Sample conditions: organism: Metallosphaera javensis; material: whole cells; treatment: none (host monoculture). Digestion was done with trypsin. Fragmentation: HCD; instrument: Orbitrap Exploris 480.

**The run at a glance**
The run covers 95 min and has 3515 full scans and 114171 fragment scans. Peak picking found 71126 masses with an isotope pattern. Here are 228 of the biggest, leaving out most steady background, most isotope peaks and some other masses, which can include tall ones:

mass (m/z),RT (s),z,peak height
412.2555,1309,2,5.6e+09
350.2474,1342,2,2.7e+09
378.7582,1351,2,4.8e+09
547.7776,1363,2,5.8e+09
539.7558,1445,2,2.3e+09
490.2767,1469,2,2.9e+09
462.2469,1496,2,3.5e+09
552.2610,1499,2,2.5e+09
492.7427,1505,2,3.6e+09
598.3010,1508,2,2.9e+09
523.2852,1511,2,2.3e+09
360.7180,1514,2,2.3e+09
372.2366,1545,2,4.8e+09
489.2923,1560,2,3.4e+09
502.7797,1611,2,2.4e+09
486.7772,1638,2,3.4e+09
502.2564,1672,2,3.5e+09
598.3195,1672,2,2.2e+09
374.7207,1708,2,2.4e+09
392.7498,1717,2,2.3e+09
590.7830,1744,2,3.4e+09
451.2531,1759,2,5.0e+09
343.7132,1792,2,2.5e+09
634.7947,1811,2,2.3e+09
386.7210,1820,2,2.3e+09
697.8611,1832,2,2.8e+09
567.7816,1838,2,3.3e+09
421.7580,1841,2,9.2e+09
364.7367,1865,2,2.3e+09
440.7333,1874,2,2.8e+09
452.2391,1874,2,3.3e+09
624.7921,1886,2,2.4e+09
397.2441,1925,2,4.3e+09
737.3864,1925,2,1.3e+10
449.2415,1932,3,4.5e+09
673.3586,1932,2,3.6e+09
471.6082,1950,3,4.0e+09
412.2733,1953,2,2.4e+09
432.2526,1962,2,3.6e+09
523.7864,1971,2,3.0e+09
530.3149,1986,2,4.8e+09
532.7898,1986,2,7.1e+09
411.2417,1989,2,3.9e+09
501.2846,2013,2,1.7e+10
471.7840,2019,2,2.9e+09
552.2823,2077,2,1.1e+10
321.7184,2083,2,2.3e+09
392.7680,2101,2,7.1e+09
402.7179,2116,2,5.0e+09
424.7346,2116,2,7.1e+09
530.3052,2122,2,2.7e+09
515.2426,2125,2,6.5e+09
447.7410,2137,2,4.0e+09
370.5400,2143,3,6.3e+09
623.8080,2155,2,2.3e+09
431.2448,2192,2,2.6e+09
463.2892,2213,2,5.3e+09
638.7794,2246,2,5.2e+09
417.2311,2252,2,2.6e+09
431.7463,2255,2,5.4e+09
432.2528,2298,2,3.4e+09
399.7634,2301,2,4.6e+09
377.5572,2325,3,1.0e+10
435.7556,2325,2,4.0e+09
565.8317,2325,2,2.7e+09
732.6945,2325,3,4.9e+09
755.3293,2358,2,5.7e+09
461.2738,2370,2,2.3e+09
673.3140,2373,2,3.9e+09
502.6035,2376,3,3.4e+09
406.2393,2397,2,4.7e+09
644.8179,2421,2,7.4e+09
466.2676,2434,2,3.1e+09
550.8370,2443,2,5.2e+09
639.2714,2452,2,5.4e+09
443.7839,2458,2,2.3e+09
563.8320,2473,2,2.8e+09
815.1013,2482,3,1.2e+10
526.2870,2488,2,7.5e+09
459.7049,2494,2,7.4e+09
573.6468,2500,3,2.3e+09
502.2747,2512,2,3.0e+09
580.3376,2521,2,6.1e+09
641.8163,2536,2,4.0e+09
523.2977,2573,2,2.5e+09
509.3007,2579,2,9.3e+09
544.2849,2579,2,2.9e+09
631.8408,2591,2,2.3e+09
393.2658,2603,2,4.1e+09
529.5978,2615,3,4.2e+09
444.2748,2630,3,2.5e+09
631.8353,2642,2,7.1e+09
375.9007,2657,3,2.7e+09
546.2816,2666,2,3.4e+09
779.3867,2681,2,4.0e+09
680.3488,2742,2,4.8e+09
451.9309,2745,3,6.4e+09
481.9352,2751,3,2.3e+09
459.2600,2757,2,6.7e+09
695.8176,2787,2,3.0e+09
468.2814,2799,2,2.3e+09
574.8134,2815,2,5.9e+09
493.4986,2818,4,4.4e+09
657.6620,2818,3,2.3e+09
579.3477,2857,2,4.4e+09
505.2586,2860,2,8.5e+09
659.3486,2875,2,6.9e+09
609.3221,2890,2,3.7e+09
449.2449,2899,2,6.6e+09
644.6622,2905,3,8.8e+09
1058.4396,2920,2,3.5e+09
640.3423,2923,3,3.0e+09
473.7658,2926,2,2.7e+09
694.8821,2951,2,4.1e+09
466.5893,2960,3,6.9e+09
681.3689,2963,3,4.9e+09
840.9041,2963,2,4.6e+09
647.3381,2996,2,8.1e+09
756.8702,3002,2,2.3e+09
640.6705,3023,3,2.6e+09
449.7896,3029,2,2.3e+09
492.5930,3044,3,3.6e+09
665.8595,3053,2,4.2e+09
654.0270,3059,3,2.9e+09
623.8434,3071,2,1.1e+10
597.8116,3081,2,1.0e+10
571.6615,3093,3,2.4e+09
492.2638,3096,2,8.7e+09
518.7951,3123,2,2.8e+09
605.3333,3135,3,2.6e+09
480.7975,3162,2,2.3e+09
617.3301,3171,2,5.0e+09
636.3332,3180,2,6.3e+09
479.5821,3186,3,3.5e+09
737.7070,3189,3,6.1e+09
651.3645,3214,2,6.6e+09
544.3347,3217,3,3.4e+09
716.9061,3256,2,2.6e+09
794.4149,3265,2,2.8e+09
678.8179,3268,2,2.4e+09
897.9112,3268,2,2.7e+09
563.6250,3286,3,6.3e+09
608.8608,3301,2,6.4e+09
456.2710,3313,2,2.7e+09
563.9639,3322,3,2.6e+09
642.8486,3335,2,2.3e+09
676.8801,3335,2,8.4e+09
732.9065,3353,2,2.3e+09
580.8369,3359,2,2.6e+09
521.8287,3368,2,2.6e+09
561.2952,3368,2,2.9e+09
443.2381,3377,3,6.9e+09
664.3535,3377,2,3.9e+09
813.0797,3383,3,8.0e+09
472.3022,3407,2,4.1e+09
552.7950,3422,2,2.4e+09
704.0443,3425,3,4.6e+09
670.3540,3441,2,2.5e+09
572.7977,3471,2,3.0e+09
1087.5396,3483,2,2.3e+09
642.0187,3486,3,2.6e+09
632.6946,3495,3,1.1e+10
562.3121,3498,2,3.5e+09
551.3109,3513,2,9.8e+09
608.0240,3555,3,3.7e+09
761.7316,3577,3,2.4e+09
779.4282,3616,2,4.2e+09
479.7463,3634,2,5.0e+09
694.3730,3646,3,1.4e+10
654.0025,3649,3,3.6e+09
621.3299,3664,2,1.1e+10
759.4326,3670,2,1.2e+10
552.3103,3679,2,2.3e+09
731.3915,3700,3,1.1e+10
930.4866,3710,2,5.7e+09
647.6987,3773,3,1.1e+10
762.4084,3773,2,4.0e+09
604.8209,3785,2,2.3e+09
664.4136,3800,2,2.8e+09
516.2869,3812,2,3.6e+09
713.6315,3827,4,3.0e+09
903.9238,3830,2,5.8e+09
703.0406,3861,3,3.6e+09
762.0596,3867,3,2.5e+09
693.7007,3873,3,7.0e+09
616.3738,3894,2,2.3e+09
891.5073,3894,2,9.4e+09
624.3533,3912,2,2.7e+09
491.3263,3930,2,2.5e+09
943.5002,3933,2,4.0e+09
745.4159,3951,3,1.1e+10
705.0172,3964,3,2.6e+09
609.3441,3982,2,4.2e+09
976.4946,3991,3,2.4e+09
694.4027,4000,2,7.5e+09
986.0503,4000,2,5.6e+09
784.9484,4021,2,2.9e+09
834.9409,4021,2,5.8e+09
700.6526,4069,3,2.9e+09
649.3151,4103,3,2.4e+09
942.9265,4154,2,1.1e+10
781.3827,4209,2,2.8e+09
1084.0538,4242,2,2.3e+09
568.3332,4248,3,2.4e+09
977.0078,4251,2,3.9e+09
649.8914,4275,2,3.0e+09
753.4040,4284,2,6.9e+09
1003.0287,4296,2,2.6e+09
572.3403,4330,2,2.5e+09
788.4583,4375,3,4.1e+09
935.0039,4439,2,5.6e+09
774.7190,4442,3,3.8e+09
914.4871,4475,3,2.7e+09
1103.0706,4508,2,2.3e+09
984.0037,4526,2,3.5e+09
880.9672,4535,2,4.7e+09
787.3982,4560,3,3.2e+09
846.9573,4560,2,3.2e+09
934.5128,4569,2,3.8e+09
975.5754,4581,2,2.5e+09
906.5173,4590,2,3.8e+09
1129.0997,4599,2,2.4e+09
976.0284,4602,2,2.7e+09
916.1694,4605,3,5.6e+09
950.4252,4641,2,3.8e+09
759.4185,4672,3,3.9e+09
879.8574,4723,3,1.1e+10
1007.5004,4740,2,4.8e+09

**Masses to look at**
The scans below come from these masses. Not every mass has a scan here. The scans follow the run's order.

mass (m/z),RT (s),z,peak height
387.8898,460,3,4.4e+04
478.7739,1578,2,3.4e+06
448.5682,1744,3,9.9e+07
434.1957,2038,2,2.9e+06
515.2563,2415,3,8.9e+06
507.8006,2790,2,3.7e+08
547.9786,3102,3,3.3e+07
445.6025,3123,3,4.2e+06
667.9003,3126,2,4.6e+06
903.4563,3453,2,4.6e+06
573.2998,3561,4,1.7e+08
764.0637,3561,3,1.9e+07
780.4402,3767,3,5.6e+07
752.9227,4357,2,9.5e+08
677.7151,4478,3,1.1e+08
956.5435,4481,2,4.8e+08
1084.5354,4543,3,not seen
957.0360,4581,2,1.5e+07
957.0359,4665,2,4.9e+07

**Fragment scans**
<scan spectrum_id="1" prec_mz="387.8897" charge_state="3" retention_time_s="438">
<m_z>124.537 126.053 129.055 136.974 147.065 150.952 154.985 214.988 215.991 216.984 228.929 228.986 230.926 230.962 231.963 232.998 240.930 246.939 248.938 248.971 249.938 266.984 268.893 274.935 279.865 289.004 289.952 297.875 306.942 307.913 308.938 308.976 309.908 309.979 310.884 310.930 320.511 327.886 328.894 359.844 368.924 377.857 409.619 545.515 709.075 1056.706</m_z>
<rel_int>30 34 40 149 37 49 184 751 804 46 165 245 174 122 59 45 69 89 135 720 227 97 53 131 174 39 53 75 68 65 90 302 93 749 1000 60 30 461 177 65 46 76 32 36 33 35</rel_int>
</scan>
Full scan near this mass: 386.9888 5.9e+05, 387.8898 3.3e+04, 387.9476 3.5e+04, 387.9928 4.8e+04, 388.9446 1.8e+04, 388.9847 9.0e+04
Peptide call: no confident match

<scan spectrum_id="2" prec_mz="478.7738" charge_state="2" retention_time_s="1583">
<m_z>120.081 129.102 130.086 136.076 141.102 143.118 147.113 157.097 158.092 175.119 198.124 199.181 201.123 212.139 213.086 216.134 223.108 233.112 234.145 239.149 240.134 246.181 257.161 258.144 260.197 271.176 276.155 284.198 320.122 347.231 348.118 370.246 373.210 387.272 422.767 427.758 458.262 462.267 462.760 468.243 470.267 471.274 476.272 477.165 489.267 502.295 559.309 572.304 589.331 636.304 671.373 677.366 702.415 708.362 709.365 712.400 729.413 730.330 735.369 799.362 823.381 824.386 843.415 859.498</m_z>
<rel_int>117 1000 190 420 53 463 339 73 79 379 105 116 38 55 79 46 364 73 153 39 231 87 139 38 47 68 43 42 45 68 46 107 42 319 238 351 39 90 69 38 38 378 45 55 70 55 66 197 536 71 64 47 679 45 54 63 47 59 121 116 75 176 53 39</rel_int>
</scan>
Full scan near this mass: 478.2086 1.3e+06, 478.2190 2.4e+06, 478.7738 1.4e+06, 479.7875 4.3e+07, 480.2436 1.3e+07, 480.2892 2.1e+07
Peptide call: unassigned

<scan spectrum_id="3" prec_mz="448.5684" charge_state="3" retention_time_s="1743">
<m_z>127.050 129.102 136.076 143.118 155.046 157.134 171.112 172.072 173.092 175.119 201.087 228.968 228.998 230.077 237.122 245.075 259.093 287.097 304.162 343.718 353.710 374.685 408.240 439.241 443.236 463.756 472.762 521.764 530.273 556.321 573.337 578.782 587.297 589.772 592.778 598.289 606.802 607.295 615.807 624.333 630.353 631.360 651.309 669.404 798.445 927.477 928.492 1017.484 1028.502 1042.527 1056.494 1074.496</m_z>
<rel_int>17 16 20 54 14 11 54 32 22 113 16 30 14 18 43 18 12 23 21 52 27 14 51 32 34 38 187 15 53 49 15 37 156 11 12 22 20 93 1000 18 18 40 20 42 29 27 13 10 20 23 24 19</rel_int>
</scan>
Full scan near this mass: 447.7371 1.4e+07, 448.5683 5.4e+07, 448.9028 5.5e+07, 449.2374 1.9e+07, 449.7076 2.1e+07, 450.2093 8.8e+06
Peptide call: none found

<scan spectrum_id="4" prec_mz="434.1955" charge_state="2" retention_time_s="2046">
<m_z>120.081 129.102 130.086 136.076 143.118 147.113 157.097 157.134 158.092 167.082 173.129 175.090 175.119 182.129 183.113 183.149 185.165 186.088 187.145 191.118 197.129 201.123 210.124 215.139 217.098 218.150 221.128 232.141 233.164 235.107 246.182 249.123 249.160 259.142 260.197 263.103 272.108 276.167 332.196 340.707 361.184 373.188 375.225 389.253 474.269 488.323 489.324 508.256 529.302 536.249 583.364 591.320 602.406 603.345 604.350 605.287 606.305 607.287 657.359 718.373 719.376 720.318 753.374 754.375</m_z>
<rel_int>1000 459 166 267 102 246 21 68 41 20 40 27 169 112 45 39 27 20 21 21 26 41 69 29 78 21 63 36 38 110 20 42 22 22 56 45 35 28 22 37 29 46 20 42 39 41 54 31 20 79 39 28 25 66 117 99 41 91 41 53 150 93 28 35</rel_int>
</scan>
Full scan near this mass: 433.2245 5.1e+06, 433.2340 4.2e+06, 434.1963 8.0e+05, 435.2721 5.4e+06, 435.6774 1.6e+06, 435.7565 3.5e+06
Peptide call: FDGSENAK (confidence 0.95)
Ions assigned: {"120.081": "Imm-F", "129.102": "y1-H2O", "130.086": "y1-NH3", "147.113": "y1", "201.123": "y2-NH3", "218.150": "y2", "235.107": "a2", "263.103": "b2", "332.196": "y3", "605.287": "y6", "720.318": "y7"}

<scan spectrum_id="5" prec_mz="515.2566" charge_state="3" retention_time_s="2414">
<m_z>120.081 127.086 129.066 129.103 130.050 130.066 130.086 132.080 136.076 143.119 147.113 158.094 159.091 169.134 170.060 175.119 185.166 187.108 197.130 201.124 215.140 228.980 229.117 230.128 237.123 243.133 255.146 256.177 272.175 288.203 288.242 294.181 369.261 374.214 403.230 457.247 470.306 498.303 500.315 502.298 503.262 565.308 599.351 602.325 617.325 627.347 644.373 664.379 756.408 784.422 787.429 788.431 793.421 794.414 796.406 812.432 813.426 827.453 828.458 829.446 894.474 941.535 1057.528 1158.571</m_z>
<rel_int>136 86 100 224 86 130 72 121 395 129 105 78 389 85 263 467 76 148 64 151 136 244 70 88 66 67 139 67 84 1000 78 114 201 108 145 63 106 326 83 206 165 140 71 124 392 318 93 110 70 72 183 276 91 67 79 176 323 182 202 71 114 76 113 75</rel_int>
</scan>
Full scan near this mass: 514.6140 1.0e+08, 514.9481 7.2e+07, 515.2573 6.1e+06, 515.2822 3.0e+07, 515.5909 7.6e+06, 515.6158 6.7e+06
Peptide call: WAQTYTEVFKDR (confidence 0.98)
Ions assigned: {"120.081": "Imm-F", "136.076": "Imm-Y", "158.094": "y1-NH3", "159.091": "Imm-W", "175.119": "y1", "230.128": "a2", "565.308": "y4", "664.379": "y5", "793.421": "y6", "894.474": "y7", "1057.528": "y8", "1158.571": "y9"}
Probable second peptide in the scan: RVLEEQGLDVDIR, 3+, precursor 514.61. Ions: b2 256.177, y2 288.203, b3 369.261, y3 403.230, b4 498.303, y4 502.298, y5 617.325, b5 627.347, y7 787.429, b7 812.432

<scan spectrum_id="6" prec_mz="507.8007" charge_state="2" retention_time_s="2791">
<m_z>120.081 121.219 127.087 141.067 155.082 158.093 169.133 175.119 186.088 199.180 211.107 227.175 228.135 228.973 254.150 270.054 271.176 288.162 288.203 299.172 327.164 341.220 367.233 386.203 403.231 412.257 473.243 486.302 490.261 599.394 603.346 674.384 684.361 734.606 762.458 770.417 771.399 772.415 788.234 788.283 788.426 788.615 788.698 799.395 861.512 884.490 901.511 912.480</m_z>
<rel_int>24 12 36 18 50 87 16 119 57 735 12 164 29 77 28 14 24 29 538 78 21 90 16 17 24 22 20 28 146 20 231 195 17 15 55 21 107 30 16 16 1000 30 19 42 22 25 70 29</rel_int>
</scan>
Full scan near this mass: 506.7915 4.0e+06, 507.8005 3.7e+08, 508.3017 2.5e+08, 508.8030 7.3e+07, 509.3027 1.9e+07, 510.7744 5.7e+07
Peptide call: LINALSDLR (confidence 0.99)
Ions assigned: {"158.093": "y1-NH3", "175.119": "y1", "186.088": "internal NA", "199.180": "a2", "227.175": "b2", "228.135": "internal IN", "271.176": "y2-NH3", "288.203": "y2", "299.172": "internal INA", "341.220": "b3", "386.203": "y3-NH3", "403.231": "y3", "412.257": "b4", "490.261": "y4", "603.346": "y5", "674.384": "y6", "770.417": "y7-H2O", "771.399": "y7-NH3", "788.426": "y7", "884.490": "y8-NH3", "901.511": "y8"}

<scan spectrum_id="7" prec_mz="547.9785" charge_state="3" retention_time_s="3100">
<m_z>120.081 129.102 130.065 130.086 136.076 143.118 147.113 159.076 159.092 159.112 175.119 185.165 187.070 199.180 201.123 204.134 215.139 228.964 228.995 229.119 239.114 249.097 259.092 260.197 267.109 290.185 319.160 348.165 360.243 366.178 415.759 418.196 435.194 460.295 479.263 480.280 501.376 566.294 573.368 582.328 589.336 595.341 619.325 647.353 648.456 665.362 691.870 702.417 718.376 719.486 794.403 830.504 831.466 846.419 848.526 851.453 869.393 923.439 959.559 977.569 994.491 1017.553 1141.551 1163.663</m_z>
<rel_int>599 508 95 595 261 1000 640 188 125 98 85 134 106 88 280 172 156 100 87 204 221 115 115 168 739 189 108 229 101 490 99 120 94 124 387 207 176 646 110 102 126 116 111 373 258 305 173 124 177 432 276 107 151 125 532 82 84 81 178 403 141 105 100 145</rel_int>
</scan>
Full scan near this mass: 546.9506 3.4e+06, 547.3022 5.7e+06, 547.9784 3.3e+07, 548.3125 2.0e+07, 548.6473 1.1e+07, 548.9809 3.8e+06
Peptide call: HEVLSVEEAFK(me)VLK (confidence 0.90)
Ions assigned: {"120.081": "Imm-F", "129.102": "y1-H2O", "130.086": "y1-NH3", "147.113": "y1", "201.123": "internal LS", "229.119": "internal EV", "239.114": "a2", "249.097": "b2-H2O", "259.092": "internal EE", "260.197": "y2", "267.109": "b2", "290.185": "internal FK(me)", "348.165": "b3-H2O", "360.243": "y6++", "366.178": "b3", "415.759": "y7-H2O++", "460.295": "internal AFK(me)V", "479.263": "b4", "480.280": "y8-H2O++", "501.376": "y4", "566.294": "b5", "647.353": "b6-H2O", "665.362": "b6", "691.870": "b12++", "719.486": "y6", "794.403": "b7", "830.504": "y7-H2O", "848.526": "y7", "923.439": "b8", "959.559": "y8-H2O", "977.569": "y8", "994.491": "b9", "1141.551": "b10", "1163.663": "y10"}

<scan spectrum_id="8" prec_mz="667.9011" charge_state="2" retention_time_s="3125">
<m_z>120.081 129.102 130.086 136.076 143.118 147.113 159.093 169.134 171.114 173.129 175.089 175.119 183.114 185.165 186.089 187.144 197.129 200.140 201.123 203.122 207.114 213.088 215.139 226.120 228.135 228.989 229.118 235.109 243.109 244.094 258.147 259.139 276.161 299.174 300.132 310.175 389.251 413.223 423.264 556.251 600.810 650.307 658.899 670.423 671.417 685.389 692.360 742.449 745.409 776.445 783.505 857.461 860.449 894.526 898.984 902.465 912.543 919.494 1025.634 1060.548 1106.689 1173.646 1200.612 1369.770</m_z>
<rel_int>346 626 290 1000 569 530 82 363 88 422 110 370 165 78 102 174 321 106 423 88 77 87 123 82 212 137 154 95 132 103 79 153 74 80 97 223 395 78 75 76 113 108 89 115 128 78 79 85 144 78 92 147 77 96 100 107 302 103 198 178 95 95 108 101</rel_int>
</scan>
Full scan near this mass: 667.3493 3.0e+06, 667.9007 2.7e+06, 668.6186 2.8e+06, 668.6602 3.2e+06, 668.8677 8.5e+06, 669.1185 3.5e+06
Peptide call: EVSLK(me)VLELYK (confidence 0.85)
Ions assigned: {"129.102": "y1-H2O", "130.086": "y1-NH3", "136.076": "Imm-Y", "147.113": "y1", "201.123": "a2", "229.118": "b2", "310.175": "y2", "423.264": "y3", "658.899": "p-H2O++", "670.423": "b6", "783.505": "b7", "894.526": "b8-H2O", "912.543": "b8", "1025.634": "b9", "1106.689": "y9"}

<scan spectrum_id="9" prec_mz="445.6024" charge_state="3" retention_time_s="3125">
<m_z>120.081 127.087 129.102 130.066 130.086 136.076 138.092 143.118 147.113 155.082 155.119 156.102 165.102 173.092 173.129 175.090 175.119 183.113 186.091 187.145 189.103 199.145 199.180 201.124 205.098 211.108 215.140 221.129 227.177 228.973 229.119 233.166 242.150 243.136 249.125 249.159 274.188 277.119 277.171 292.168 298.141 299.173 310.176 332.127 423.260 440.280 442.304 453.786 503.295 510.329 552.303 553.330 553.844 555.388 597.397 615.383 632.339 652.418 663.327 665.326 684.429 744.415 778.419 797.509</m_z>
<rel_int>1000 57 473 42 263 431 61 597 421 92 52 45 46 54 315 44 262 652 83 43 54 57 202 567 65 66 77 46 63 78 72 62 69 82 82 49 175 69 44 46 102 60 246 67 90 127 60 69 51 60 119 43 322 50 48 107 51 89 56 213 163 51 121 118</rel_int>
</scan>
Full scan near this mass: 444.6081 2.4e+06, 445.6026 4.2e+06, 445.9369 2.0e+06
The same neutral mass as scan 8, in a different charge state and at about the same time. The peaks in common include that scan's b2, y1, y2 and y3.
Peptide call: EVSLK(me)VLELYK (confidence 0.85)
Ions assigned: {"129.102": "y1-H2O", "130.086": "y1-NH3", "136.076": "Imm-Y", "147.113": "y1", "201.124": "a2", "211.108": "b2-H2O", "229.119": "b2", "277.171": "b5-H2O++", "292.168": "y2-H2O", "298.141": "b3-H2O", "310.176": "y2", "423.260": "y3", "442.304": "internal VSLK(me)", "453.786": "y7++", "510.329": "y8++", "552.303": "y4", "553.330": "b5-H2O", "553.844": "y9++"}

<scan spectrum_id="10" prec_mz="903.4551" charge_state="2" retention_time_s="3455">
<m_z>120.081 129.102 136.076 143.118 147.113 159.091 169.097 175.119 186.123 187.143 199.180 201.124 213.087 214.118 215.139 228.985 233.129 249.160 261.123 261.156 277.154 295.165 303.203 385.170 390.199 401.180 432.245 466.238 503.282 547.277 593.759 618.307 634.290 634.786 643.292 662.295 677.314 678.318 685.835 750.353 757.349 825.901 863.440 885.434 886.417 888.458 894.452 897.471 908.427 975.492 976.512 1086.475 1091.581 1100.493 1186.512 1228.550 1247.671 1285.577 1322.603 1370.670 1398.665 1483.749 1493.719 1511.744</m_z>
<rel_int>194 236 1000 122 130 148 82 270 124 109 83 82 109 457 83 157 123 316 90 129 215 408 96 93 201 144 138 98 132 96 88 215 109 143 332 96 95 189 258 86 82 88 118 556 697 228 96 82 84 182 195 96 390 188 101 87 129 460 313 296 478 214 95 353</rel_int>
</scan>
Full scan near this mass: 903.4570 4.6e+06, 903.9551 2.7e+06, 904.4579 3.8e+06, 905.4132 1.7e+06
Peptide call: VNVNTGDREDQGILYL (confidence 0.90)
Ions assigned: {"136.076": "Imm-Y", "186.123": "a2", "214.118": "b2", "277.154": "y2-H2O", "295.165": "y2", "401.180": "internal DRE", "634.290": "b12-H2O++", "634.786": "b12-NH3++", "643.292": "b12++", "894.452": "p-H2O++", "1100.493": "b10", "1228.550": "b11", "1285.577": "b12", "1370.670": "a13", "1398.665": "b13", "1483.749": "a14", "1493.719": "y13", "1511.744": "b14"}

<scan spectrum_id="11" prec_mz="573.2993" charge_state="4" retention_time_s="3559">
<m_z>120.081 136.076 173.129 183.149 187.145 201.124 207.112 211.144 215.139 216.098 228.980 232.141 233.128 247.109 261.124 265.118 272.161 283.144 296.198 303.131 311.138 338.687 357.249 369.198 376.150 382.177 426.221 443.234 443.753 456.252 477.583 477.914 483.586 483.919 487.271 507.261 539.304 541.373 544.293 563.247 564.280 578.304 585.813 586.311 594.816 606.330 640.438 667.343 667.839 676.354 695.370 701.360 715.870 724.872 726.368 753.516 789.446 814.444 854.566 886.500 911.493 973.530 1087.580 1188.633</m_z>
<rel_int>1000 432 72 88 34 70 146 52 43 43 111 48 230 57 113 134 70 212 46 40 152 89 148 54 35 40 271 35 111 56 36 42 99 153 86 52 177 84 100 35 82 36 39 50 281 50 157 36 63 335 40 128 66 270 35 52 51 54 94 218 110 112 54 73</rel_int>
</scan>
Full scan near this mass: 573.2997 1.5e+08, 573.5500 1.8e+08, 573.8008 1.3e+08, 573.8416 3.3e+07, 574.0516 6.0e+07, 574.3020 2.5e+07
Peptide call: YFITVAFPYTNSPLHIGHGR (confidence 0.99)
Ions assigned: {"120.081": "Imm-F", "136.076": "Imm-Y", "173.129": "internal TV-CO", "183.149": "internal PL-CO", "187.145": "internal IT-CO", "201.124": "internal TV", "211.144": "internal PL", "215.139": "internal IT", "216.098": "internal TN", "232.141": "y2", "233.128": "internal PY-CO", "247.109": "internal YT-H2O", "261.124": "internal PY", "265.118": "internal YT", "272.161": "internal TVA", "283.144": "a2", "303.131": "internal TNS", "311.138": "b2", "338.687": "y6++", "369.198": "y3", "426.221": "y4", "443.753": "y8++", "483.586": "y13+++", "483.919": "y13+++ M+1", "487.271": "y9++", "507.261": "b4-H2O", "539.304": "y5", "544.293": "y10++", "563.247": "internal PYTNS", "585.813": "y11-H2O++", "586.311": "y11-NH3++", "594.816": "y11++", "606.330": "b5-H2O", "667.343": "y12-H2O++", "667.839": "y12-NH3++", "676.354": "y6", "695.370": "b6", "715.870": "y13-H2O++", "724.872": "y13++", "789.446": "y7", "886.500": "y8", "973.530": "y9", "1087.580": "y10", "1188.633": "y11"}

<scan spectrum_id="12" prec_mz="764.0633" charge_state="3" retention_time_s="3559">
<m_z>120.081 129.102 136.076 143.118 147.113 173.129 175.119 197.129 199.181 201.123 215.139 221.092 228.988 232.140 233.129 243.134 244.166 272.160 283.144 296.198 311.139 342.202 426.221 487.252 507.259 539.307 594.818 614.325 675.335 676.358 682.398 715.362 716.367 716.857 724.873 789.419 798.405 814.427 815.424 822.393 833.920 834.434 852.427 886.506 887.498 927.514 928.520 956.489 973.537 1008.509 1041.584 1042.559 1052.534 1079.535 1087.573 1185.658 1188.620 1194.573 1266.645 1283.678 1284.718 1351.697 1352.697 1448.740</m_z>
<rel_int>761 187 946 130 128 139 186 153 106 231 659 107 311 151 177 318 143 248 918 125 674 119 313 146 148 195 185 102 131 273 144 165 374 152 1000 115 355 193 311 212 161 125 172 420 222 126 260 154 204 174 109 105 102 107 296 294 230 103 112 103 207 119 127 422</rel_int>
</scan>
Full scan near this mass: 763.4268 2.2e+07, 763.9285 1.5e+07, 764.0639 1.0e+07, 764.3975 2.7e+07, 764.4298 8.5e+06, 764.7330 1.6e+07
The same neutral mass as scan 11, in a different charge state and at about the same time. Recurring here: scan 11's y5, y6, y8, y9, y10, y11, y11++ and y13++.
Peptide call: YFITVAFPYTNSPLHIGHGR (confidence 0.99)
Ions assigned: {"120.081": "Imm-F", "136.076": "Imm-Y", "173.129": "internal TV-CO", "175.119": "y1", "197.129": "internal IT-H2O", "201.123": "internal TV", "215.139": "internal IT", "232.140": "y2", "272.160": "internal TVA", "283.144": "a2", "311.139": "b2", "426.221": "y4", "507.259": "b4-H2O", "539.307": "y5", "594.818": "y11++", "676.358": "y6", "716.367": "y13-NH3++", "724.873": "y13++", "798.405": "y14++", "833.920": "y15++", "886.506": "y8", "973.537": "y9", "1087.573": "y10", "1188.620": "y11", "1351.697": "y12", "1352.697": "y12 M+1", "1448.740": "y13"}
Probable second peptide in the scan: EIVGSLLVVEGGEPK, 2+, precursor 763.43. Ions: y1 147.113, b2 243.134, y2 244.166, b3 342.202, y5 487.252, y7 715.362, y8 814.427, y9 927.514

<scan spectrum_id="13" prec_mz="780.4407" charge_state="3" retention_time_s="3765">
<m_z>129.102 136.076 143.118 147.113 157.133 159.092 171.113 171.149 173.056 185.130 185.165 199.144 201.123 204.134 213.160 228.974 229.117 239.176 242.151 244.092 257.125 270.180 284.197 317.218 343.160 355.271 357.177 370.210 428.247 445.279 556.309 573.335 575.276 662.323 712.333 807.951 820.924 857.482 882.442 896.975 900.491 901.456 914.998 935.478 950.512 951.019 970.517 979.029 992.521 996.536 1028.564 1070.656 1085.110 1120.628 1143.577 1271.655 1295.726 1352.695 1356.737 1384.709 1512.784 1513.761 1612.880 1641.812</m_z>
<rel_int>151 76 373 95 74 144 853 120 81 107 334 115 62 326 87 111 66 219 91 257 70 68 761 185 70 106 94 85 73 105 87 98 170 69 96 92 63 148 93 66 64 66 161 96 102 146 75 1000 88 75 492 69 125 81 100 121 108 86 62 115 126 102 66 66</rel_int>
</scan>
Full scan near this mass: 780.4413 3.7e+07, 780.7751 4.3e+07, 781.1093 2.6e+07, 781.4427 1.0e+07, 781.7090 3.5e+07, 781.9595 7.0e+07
Peptide call: VALVGADVYRPAALEQLQQIGK (confidence 0.99)
Ions assigned: {"129.102": "y1-H2O", "136.076": "Imm-Y", "143.118": "a2", "147.113": "y1", "157.133": "internal AL-CO", "171.113": "b2", "185.130": "internal AL", "185.165": "internal LV-CO", "204.134": "y2", "213.160": "internal LV", "242.151": "internal QL", "244.092": "internal GAD", "257.125": "internal QQ", "270.180": "internal LVG", "284.197": "b3", "317.218": "y3", "343.160": "internal VGAD", "370.210": "internal QLQ", "428.247": "y4-NH3", "445.279": "y4", "556.309": "y5-NH3", "573.335": "y5", "807.951": "y14++", "857.482": "y15++", "914.998": "y16++", "950.512": "y17++", "951.019": "y17++ M+1", "970.517": "y18-NH3++", "979.029": "y18++", "1028.564": "y19++", "1085.110": "y20++", "1120.628": "y21++", "1295.726": "y12"}

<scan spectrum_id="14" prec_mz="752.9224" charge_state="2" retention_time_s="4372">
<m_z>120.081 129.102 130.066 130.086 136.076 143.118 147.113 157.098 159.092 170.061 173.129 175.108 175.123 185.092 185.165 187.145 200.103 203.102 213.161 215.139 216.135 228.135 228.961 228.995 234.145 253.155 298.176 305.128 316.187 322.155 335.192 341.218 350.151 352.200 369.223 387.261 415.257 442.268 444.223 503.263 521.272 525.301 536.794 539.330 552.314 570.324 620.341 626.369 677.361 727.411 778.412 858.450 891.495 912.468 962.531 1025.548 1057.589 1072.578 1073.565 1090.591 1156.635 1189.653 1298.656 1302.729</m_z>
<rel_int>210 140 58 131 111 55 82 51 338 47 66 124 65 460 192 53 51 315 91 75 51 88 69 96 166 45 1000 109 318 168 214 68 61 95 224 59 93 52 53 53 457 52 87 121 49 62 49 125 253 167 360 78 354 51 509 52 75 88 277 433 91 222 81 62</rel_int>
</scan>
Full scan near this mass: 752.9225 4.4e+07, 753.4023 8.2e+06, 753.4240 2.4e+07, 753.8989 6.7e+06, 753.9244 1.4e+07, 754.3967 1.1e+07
Peptide call: TTLVQALTGVWTSK (confidence 0.99)
Ions assigned: {"129.102": "y1-H2O", "130.086": "y1-NH3", "147.113": "y1", "157.098": "internal GV", "159.092": "Imm-W", "175.108": "a2", "185.092": "b2-H2O", "185.165": "internal LV-CO", "187.145": "internal TL-CO", "200.103": "internal QA", "203.102": "b2", "213.161": "internal LV", "215.139": "internal TL", "216.135": "y2-H2O", "228.135": "internal VQ", "234.145": "y2", "298.176": "b3-H2O", "316.187": "b3", "335.192": "y3", "341.218": "internal LVQ", "387.261": "a4", "415.257": "b4", "442.268": "internal TLVQ", "444.223": "internal TGVW", "503.263": "y4-H2O", "521.272": "y4", "525.301": "b5-H2O", "536.794": "y10-H2O++", "620.341": "y5", "677.361": "y6", "778.412": "y7", "891.495": "y8", "962.531": "y9", "1072.578": "y10-H2O", "1073.565": "y10-NH3", "1090.591": "y10", "1189.653": "y11", "1302.729": "y12"}
Probable second peptide in the scan: ASWFAVHILASDVMTSGIPPR, 3+, precursor 752.39. Ions: y3 369.223, y5 539.330, y7 727.411, y8 858.450, b8 912.468, b12 1298.656

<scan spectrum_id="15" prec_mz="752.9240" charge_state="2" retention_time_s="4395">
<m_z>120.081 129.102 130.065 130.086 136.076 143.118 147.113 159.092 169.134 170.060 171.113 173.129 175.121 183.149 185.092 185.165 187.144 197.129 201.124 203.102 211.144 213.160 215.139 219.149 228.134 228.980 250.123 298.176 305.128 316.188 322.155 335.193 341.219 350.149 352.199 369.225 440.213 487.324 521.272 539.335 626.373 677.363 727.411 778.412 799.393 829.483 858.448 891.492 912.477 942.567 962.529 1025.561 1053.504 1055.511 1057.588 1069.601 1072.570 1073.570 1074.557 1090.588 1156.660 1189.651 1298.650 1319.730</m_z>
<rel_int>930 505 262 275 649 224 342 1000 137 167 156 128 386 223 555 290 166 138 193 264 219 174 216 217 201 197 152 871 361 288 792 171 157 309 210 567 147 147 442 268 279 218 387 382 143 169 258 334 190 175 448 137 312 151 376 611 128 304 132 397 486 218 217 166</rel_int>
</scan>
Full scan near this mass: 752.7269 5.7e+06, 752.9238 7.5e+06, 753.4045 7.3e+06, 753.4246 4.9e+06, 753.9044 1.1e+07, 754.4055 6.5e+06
Same precursor as scan 14 and at about the same time. The peaks in common include that scan's y3, y4, y6, y7, y8, y9, y10 and y11.
Peptide call: TTLVQALTGVWTSK (confidence 0.99)
Ions assigned: {"129.102": "y1-H2O", "130.086": "y1-NH3", "147.113": "y1", "159.092": "Imm-W", "185.092": "b2-H2O", "203.102": "b2", "298.176": "b3-H2O", "316.188": "b3", "335.193": "y3", "341.219": "internal LVQ", "521.272": "y4", "677.363": "y6", "778.412": "y7", "891.492": "y8", "962.529": "y9", "1072.570": "y10-H2O", "1073.570": "y10-NH3", "1090.588": "y10", "1189.651": "y11"}
Probable second peptide in the scan: ASWFAVHILASDVMTSGIPPR, 3+, precursor 752.39. Ions: y3 369.225, y7 727.411, b7 799.393, y8 858.448, b8 912.477, b9 1025.561, b12 1298.650

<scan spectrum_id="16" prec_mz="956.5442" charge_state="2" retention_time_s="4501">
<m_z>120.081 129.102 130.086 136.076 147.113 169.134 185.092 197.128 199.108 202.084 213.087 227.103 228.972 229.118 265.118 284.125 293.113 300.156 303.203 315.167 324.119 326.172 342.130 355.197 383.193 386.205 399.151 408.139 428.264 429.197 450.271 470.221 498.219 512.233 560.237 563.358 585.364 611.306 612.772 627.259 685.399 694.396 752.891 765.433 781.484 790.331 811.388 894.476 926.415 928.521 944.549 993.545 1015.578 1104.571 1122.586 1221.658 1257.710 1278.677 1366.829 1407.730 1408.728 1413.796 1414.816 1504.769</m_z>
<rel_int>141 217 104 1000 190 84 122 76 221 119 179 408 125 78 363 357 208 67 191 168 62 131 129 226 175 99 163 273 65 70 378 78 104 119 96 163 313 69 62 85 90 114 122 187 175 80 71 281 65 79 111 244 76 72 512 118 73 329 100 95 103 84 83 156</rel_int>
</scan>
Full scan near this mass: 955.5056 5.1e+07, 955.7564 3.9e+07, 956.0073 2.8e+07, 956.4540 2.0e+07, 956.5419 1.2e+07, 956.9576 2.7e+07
Peptide call: NSLALGVEIAYPVPEVLK (confidence 0.99)
Ions assigned: {"129.102": "y1-H2O", "130.086": "y1-NH3", "136.076": "Imm-Y", "147.113": "y1", "202.084": "b2", "315.167": "b3", "326.172": "internal VPE", "386.205": "b4", "585.364": "y5", "781.484": "y7", "944.549": "y8", "1015.578": "y9", "1257.710": "y11", "1413.796": "y13"}

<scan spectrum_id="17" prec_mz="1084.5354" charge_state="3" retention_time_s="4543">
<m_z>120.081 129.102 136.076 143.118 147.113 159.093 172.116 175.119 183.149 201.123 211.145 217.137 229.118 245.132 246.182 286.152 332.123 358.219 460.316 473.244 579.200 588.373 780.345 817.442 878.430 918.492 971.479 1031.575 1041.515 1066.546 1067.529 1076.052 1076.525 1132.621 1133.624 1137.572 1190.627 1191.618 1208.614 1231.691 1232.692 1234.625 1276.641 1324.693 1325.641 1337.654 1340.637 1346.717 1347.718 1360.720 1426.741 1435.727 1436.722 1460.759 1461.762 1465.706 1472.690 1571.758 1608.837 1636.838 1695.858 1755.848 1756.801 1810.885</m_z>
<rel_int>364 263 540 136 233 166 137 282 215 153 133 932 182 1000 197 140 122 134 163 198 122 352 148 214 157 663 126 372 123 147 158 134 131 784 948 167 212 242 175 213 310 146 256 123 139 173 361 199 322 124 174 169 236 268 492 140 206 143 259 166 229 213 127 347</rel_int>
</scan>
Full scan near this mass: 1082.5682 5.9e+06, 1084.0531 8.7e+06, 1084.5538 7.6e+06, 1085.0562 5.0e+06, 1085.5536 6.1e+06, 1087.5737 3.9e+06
Peptide call: KLLDYASSQVEYVPIFDQNYFDDVLNR (confidence 0.50)
Ions assigned: {"120.081": "Imm-F", "136.076": "Imm-Y", "175.119": "y1", "878.430": "y7", "918.492": "b16-H2O++", "1041.515": "y8", "1234.625": "b11", "1755.848": "y14"}
Probable second peptide in the scan: MLIDSFNDVTITNDGATIVK, 2+, precursor 1084.05. Ions: y1 147.113, b2 245.132, y2 246.182, b3 358.219, y4 460.316, b4 473.244, y6 588.373, y8 817.442, y10 1031.575, y11 1132.621, y12 1231.691, y13 1346.717, y14 1460.759

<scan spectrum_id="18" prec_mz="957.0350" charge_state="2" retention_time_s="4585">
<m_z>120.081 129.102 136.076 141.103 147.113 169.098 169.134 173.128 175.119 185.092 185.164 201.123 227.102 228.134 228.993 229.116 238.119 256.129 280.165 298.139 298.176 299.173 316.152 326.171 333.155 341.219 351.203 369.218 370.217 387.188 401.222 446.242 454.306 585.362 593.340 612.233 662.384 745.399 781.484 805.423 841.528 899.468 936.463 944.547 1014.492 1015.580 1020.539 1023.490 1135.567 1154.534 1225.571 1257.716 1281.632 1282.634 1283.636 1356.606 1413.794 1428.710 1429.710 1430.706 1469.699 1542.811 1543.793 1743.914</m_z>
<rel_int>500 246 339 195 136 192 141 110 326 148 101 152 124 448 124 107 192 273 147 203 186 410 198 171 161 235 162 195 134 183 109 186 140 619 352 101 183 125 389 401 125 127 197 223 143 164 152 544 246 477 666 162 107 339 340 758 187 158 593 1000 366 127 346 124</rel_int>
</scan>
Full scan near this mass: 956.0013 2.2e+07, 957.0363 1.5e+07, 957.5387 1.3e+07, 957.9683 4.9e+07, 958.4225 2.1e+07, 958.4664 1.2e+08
Relative to scan 16, this peptide measures about 0.98 Da heavier. Shared peaks include that scan's y1, y5, y7, y8, y9, y11 and y13. Moved by the same mass: that scan's b3 to 316.152, b4 to 387.188.
Peptide call: N(deam)SLALGVEIAYPVPEVLK (confidence 0.98)
Ions assigned: {"129.102": "y1-H2O", "136.076": "Imm-Y", "147.113": "y1", "298.139": "b3-H2O", "316.152": "b3", "387.188": "b4", "585.362": "y5", "781.484": "y7", "944.547": "y8", "1015.580": "y9", "1257.716": "y11", "1413.794": "y13"}

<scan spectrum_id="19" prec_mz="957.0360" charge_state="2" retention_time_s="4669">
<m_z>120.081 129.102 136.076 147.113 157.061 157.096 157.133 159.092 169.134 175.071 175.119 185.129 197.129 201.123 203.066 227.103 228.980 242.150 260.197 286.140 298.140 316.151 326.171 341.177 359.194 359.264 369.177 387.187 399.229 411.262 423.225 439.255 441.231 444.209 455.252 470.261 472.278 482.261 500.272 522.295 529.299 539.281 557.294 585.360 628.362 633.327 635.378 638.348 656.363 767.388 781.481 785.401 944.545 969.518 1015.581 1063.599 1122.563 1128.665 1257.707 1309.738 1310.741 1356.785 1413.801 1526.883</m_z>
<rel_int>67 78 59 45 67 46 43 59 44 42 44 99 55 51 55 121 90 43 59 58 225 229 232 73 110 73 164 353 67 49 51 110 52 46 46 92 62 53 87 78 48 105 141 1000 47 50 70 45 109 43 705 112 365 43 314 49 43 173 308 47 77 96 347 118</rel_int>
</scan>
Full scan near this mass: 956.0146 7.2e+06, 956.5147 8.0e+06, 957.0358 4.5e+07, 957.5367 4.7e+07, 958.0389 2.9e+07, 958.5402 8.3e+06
The same precursor as scan 18. Recurring here: that scan's b4, y1, y5, y7, y8, y9, y11 and y13.
Peptide call: N(deam)SLALGVEIAYPVPEVLK (confidence 0.99)
Ions assigned: {"129.102": "y1-H2O", "136.076": "Imm-Y", "147.113": "y1", "157.096": "internal GV", "157.133": "internal LA-CO", "169.134": "internal PV-CO", "175.071": "a2", "185.129": "internal LA", "197.129": "internal PV", "201.123": "internal SL", "203.066": "b2", "227.103": "internal PE", "242.150": "internal ALG", "260.197": "y2", "286.140": "internal GVE", "298.140": "b3-H2O", "316.151": "b3", "326.171": "internal VPE", "359.194": "a4", "359.264": "y3", "369.177": "b4-H2O", "387.187": "b4", "423.225": "internal PVPE", "439.255": "internal PEVL", "472.278": "a5", "482.261": "b5-H2O", "500.272": "b5", "522.295": "internal PVPEV", "529.299": "a6", "539.281": "b6-H2O", "557.294": "b6", "585.360": "y5", "628.362": "a7", "635.378": "internal PVPEVL", "638.348": "b7-H2O", "656.363": "b7", "767.388": "b8-H2O", "781.481": "y7", "785.401": "b8", "944.545": "y8", "969.518": "b10", "1015.581": "y9", "1128.665": "y10", "1257.707": "y11", "1356.785": "y12", "1413.801": "y13", "1526.883": "y14"}

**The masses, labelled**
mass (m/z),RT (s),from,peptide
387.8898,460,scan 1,unassigned
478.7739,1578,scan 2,unassigned
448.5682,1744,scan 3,unassigned
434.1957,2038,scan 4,FDGSENAK
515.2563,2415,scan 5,WAQTYTEVFKDR
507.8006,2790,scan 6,LINALSDLR
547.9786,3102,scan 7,HEVLSVEEAFK(me)VLK
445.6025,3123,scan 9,EVSLK(me)VLELYK
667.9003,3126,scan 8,EVSLK(me)VLELYK
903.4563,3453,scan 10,VNVNTGDREDQGILYL
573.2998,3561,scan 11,YFITVAFPYTNSPLHIGHGR
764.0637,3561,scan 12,YFITVAFPYTNSPLHIGHGR
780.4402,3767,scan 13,VALVGADVYRPAALEQLQQIGK
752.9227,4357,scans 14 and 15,TTLVQALTGVWTSK
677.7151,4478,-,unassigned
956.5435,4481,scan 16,NSLALGVEIAYPVPEVLK
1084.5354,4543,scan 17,KLLDYASSQVEYVPIFDQNYFDDVLNR (uncertain)
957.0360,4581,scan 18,N(deam)SLALGVEIAYPVPEVLK
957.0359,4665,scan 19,N(deam)SLALGVEIAYPVPEVLK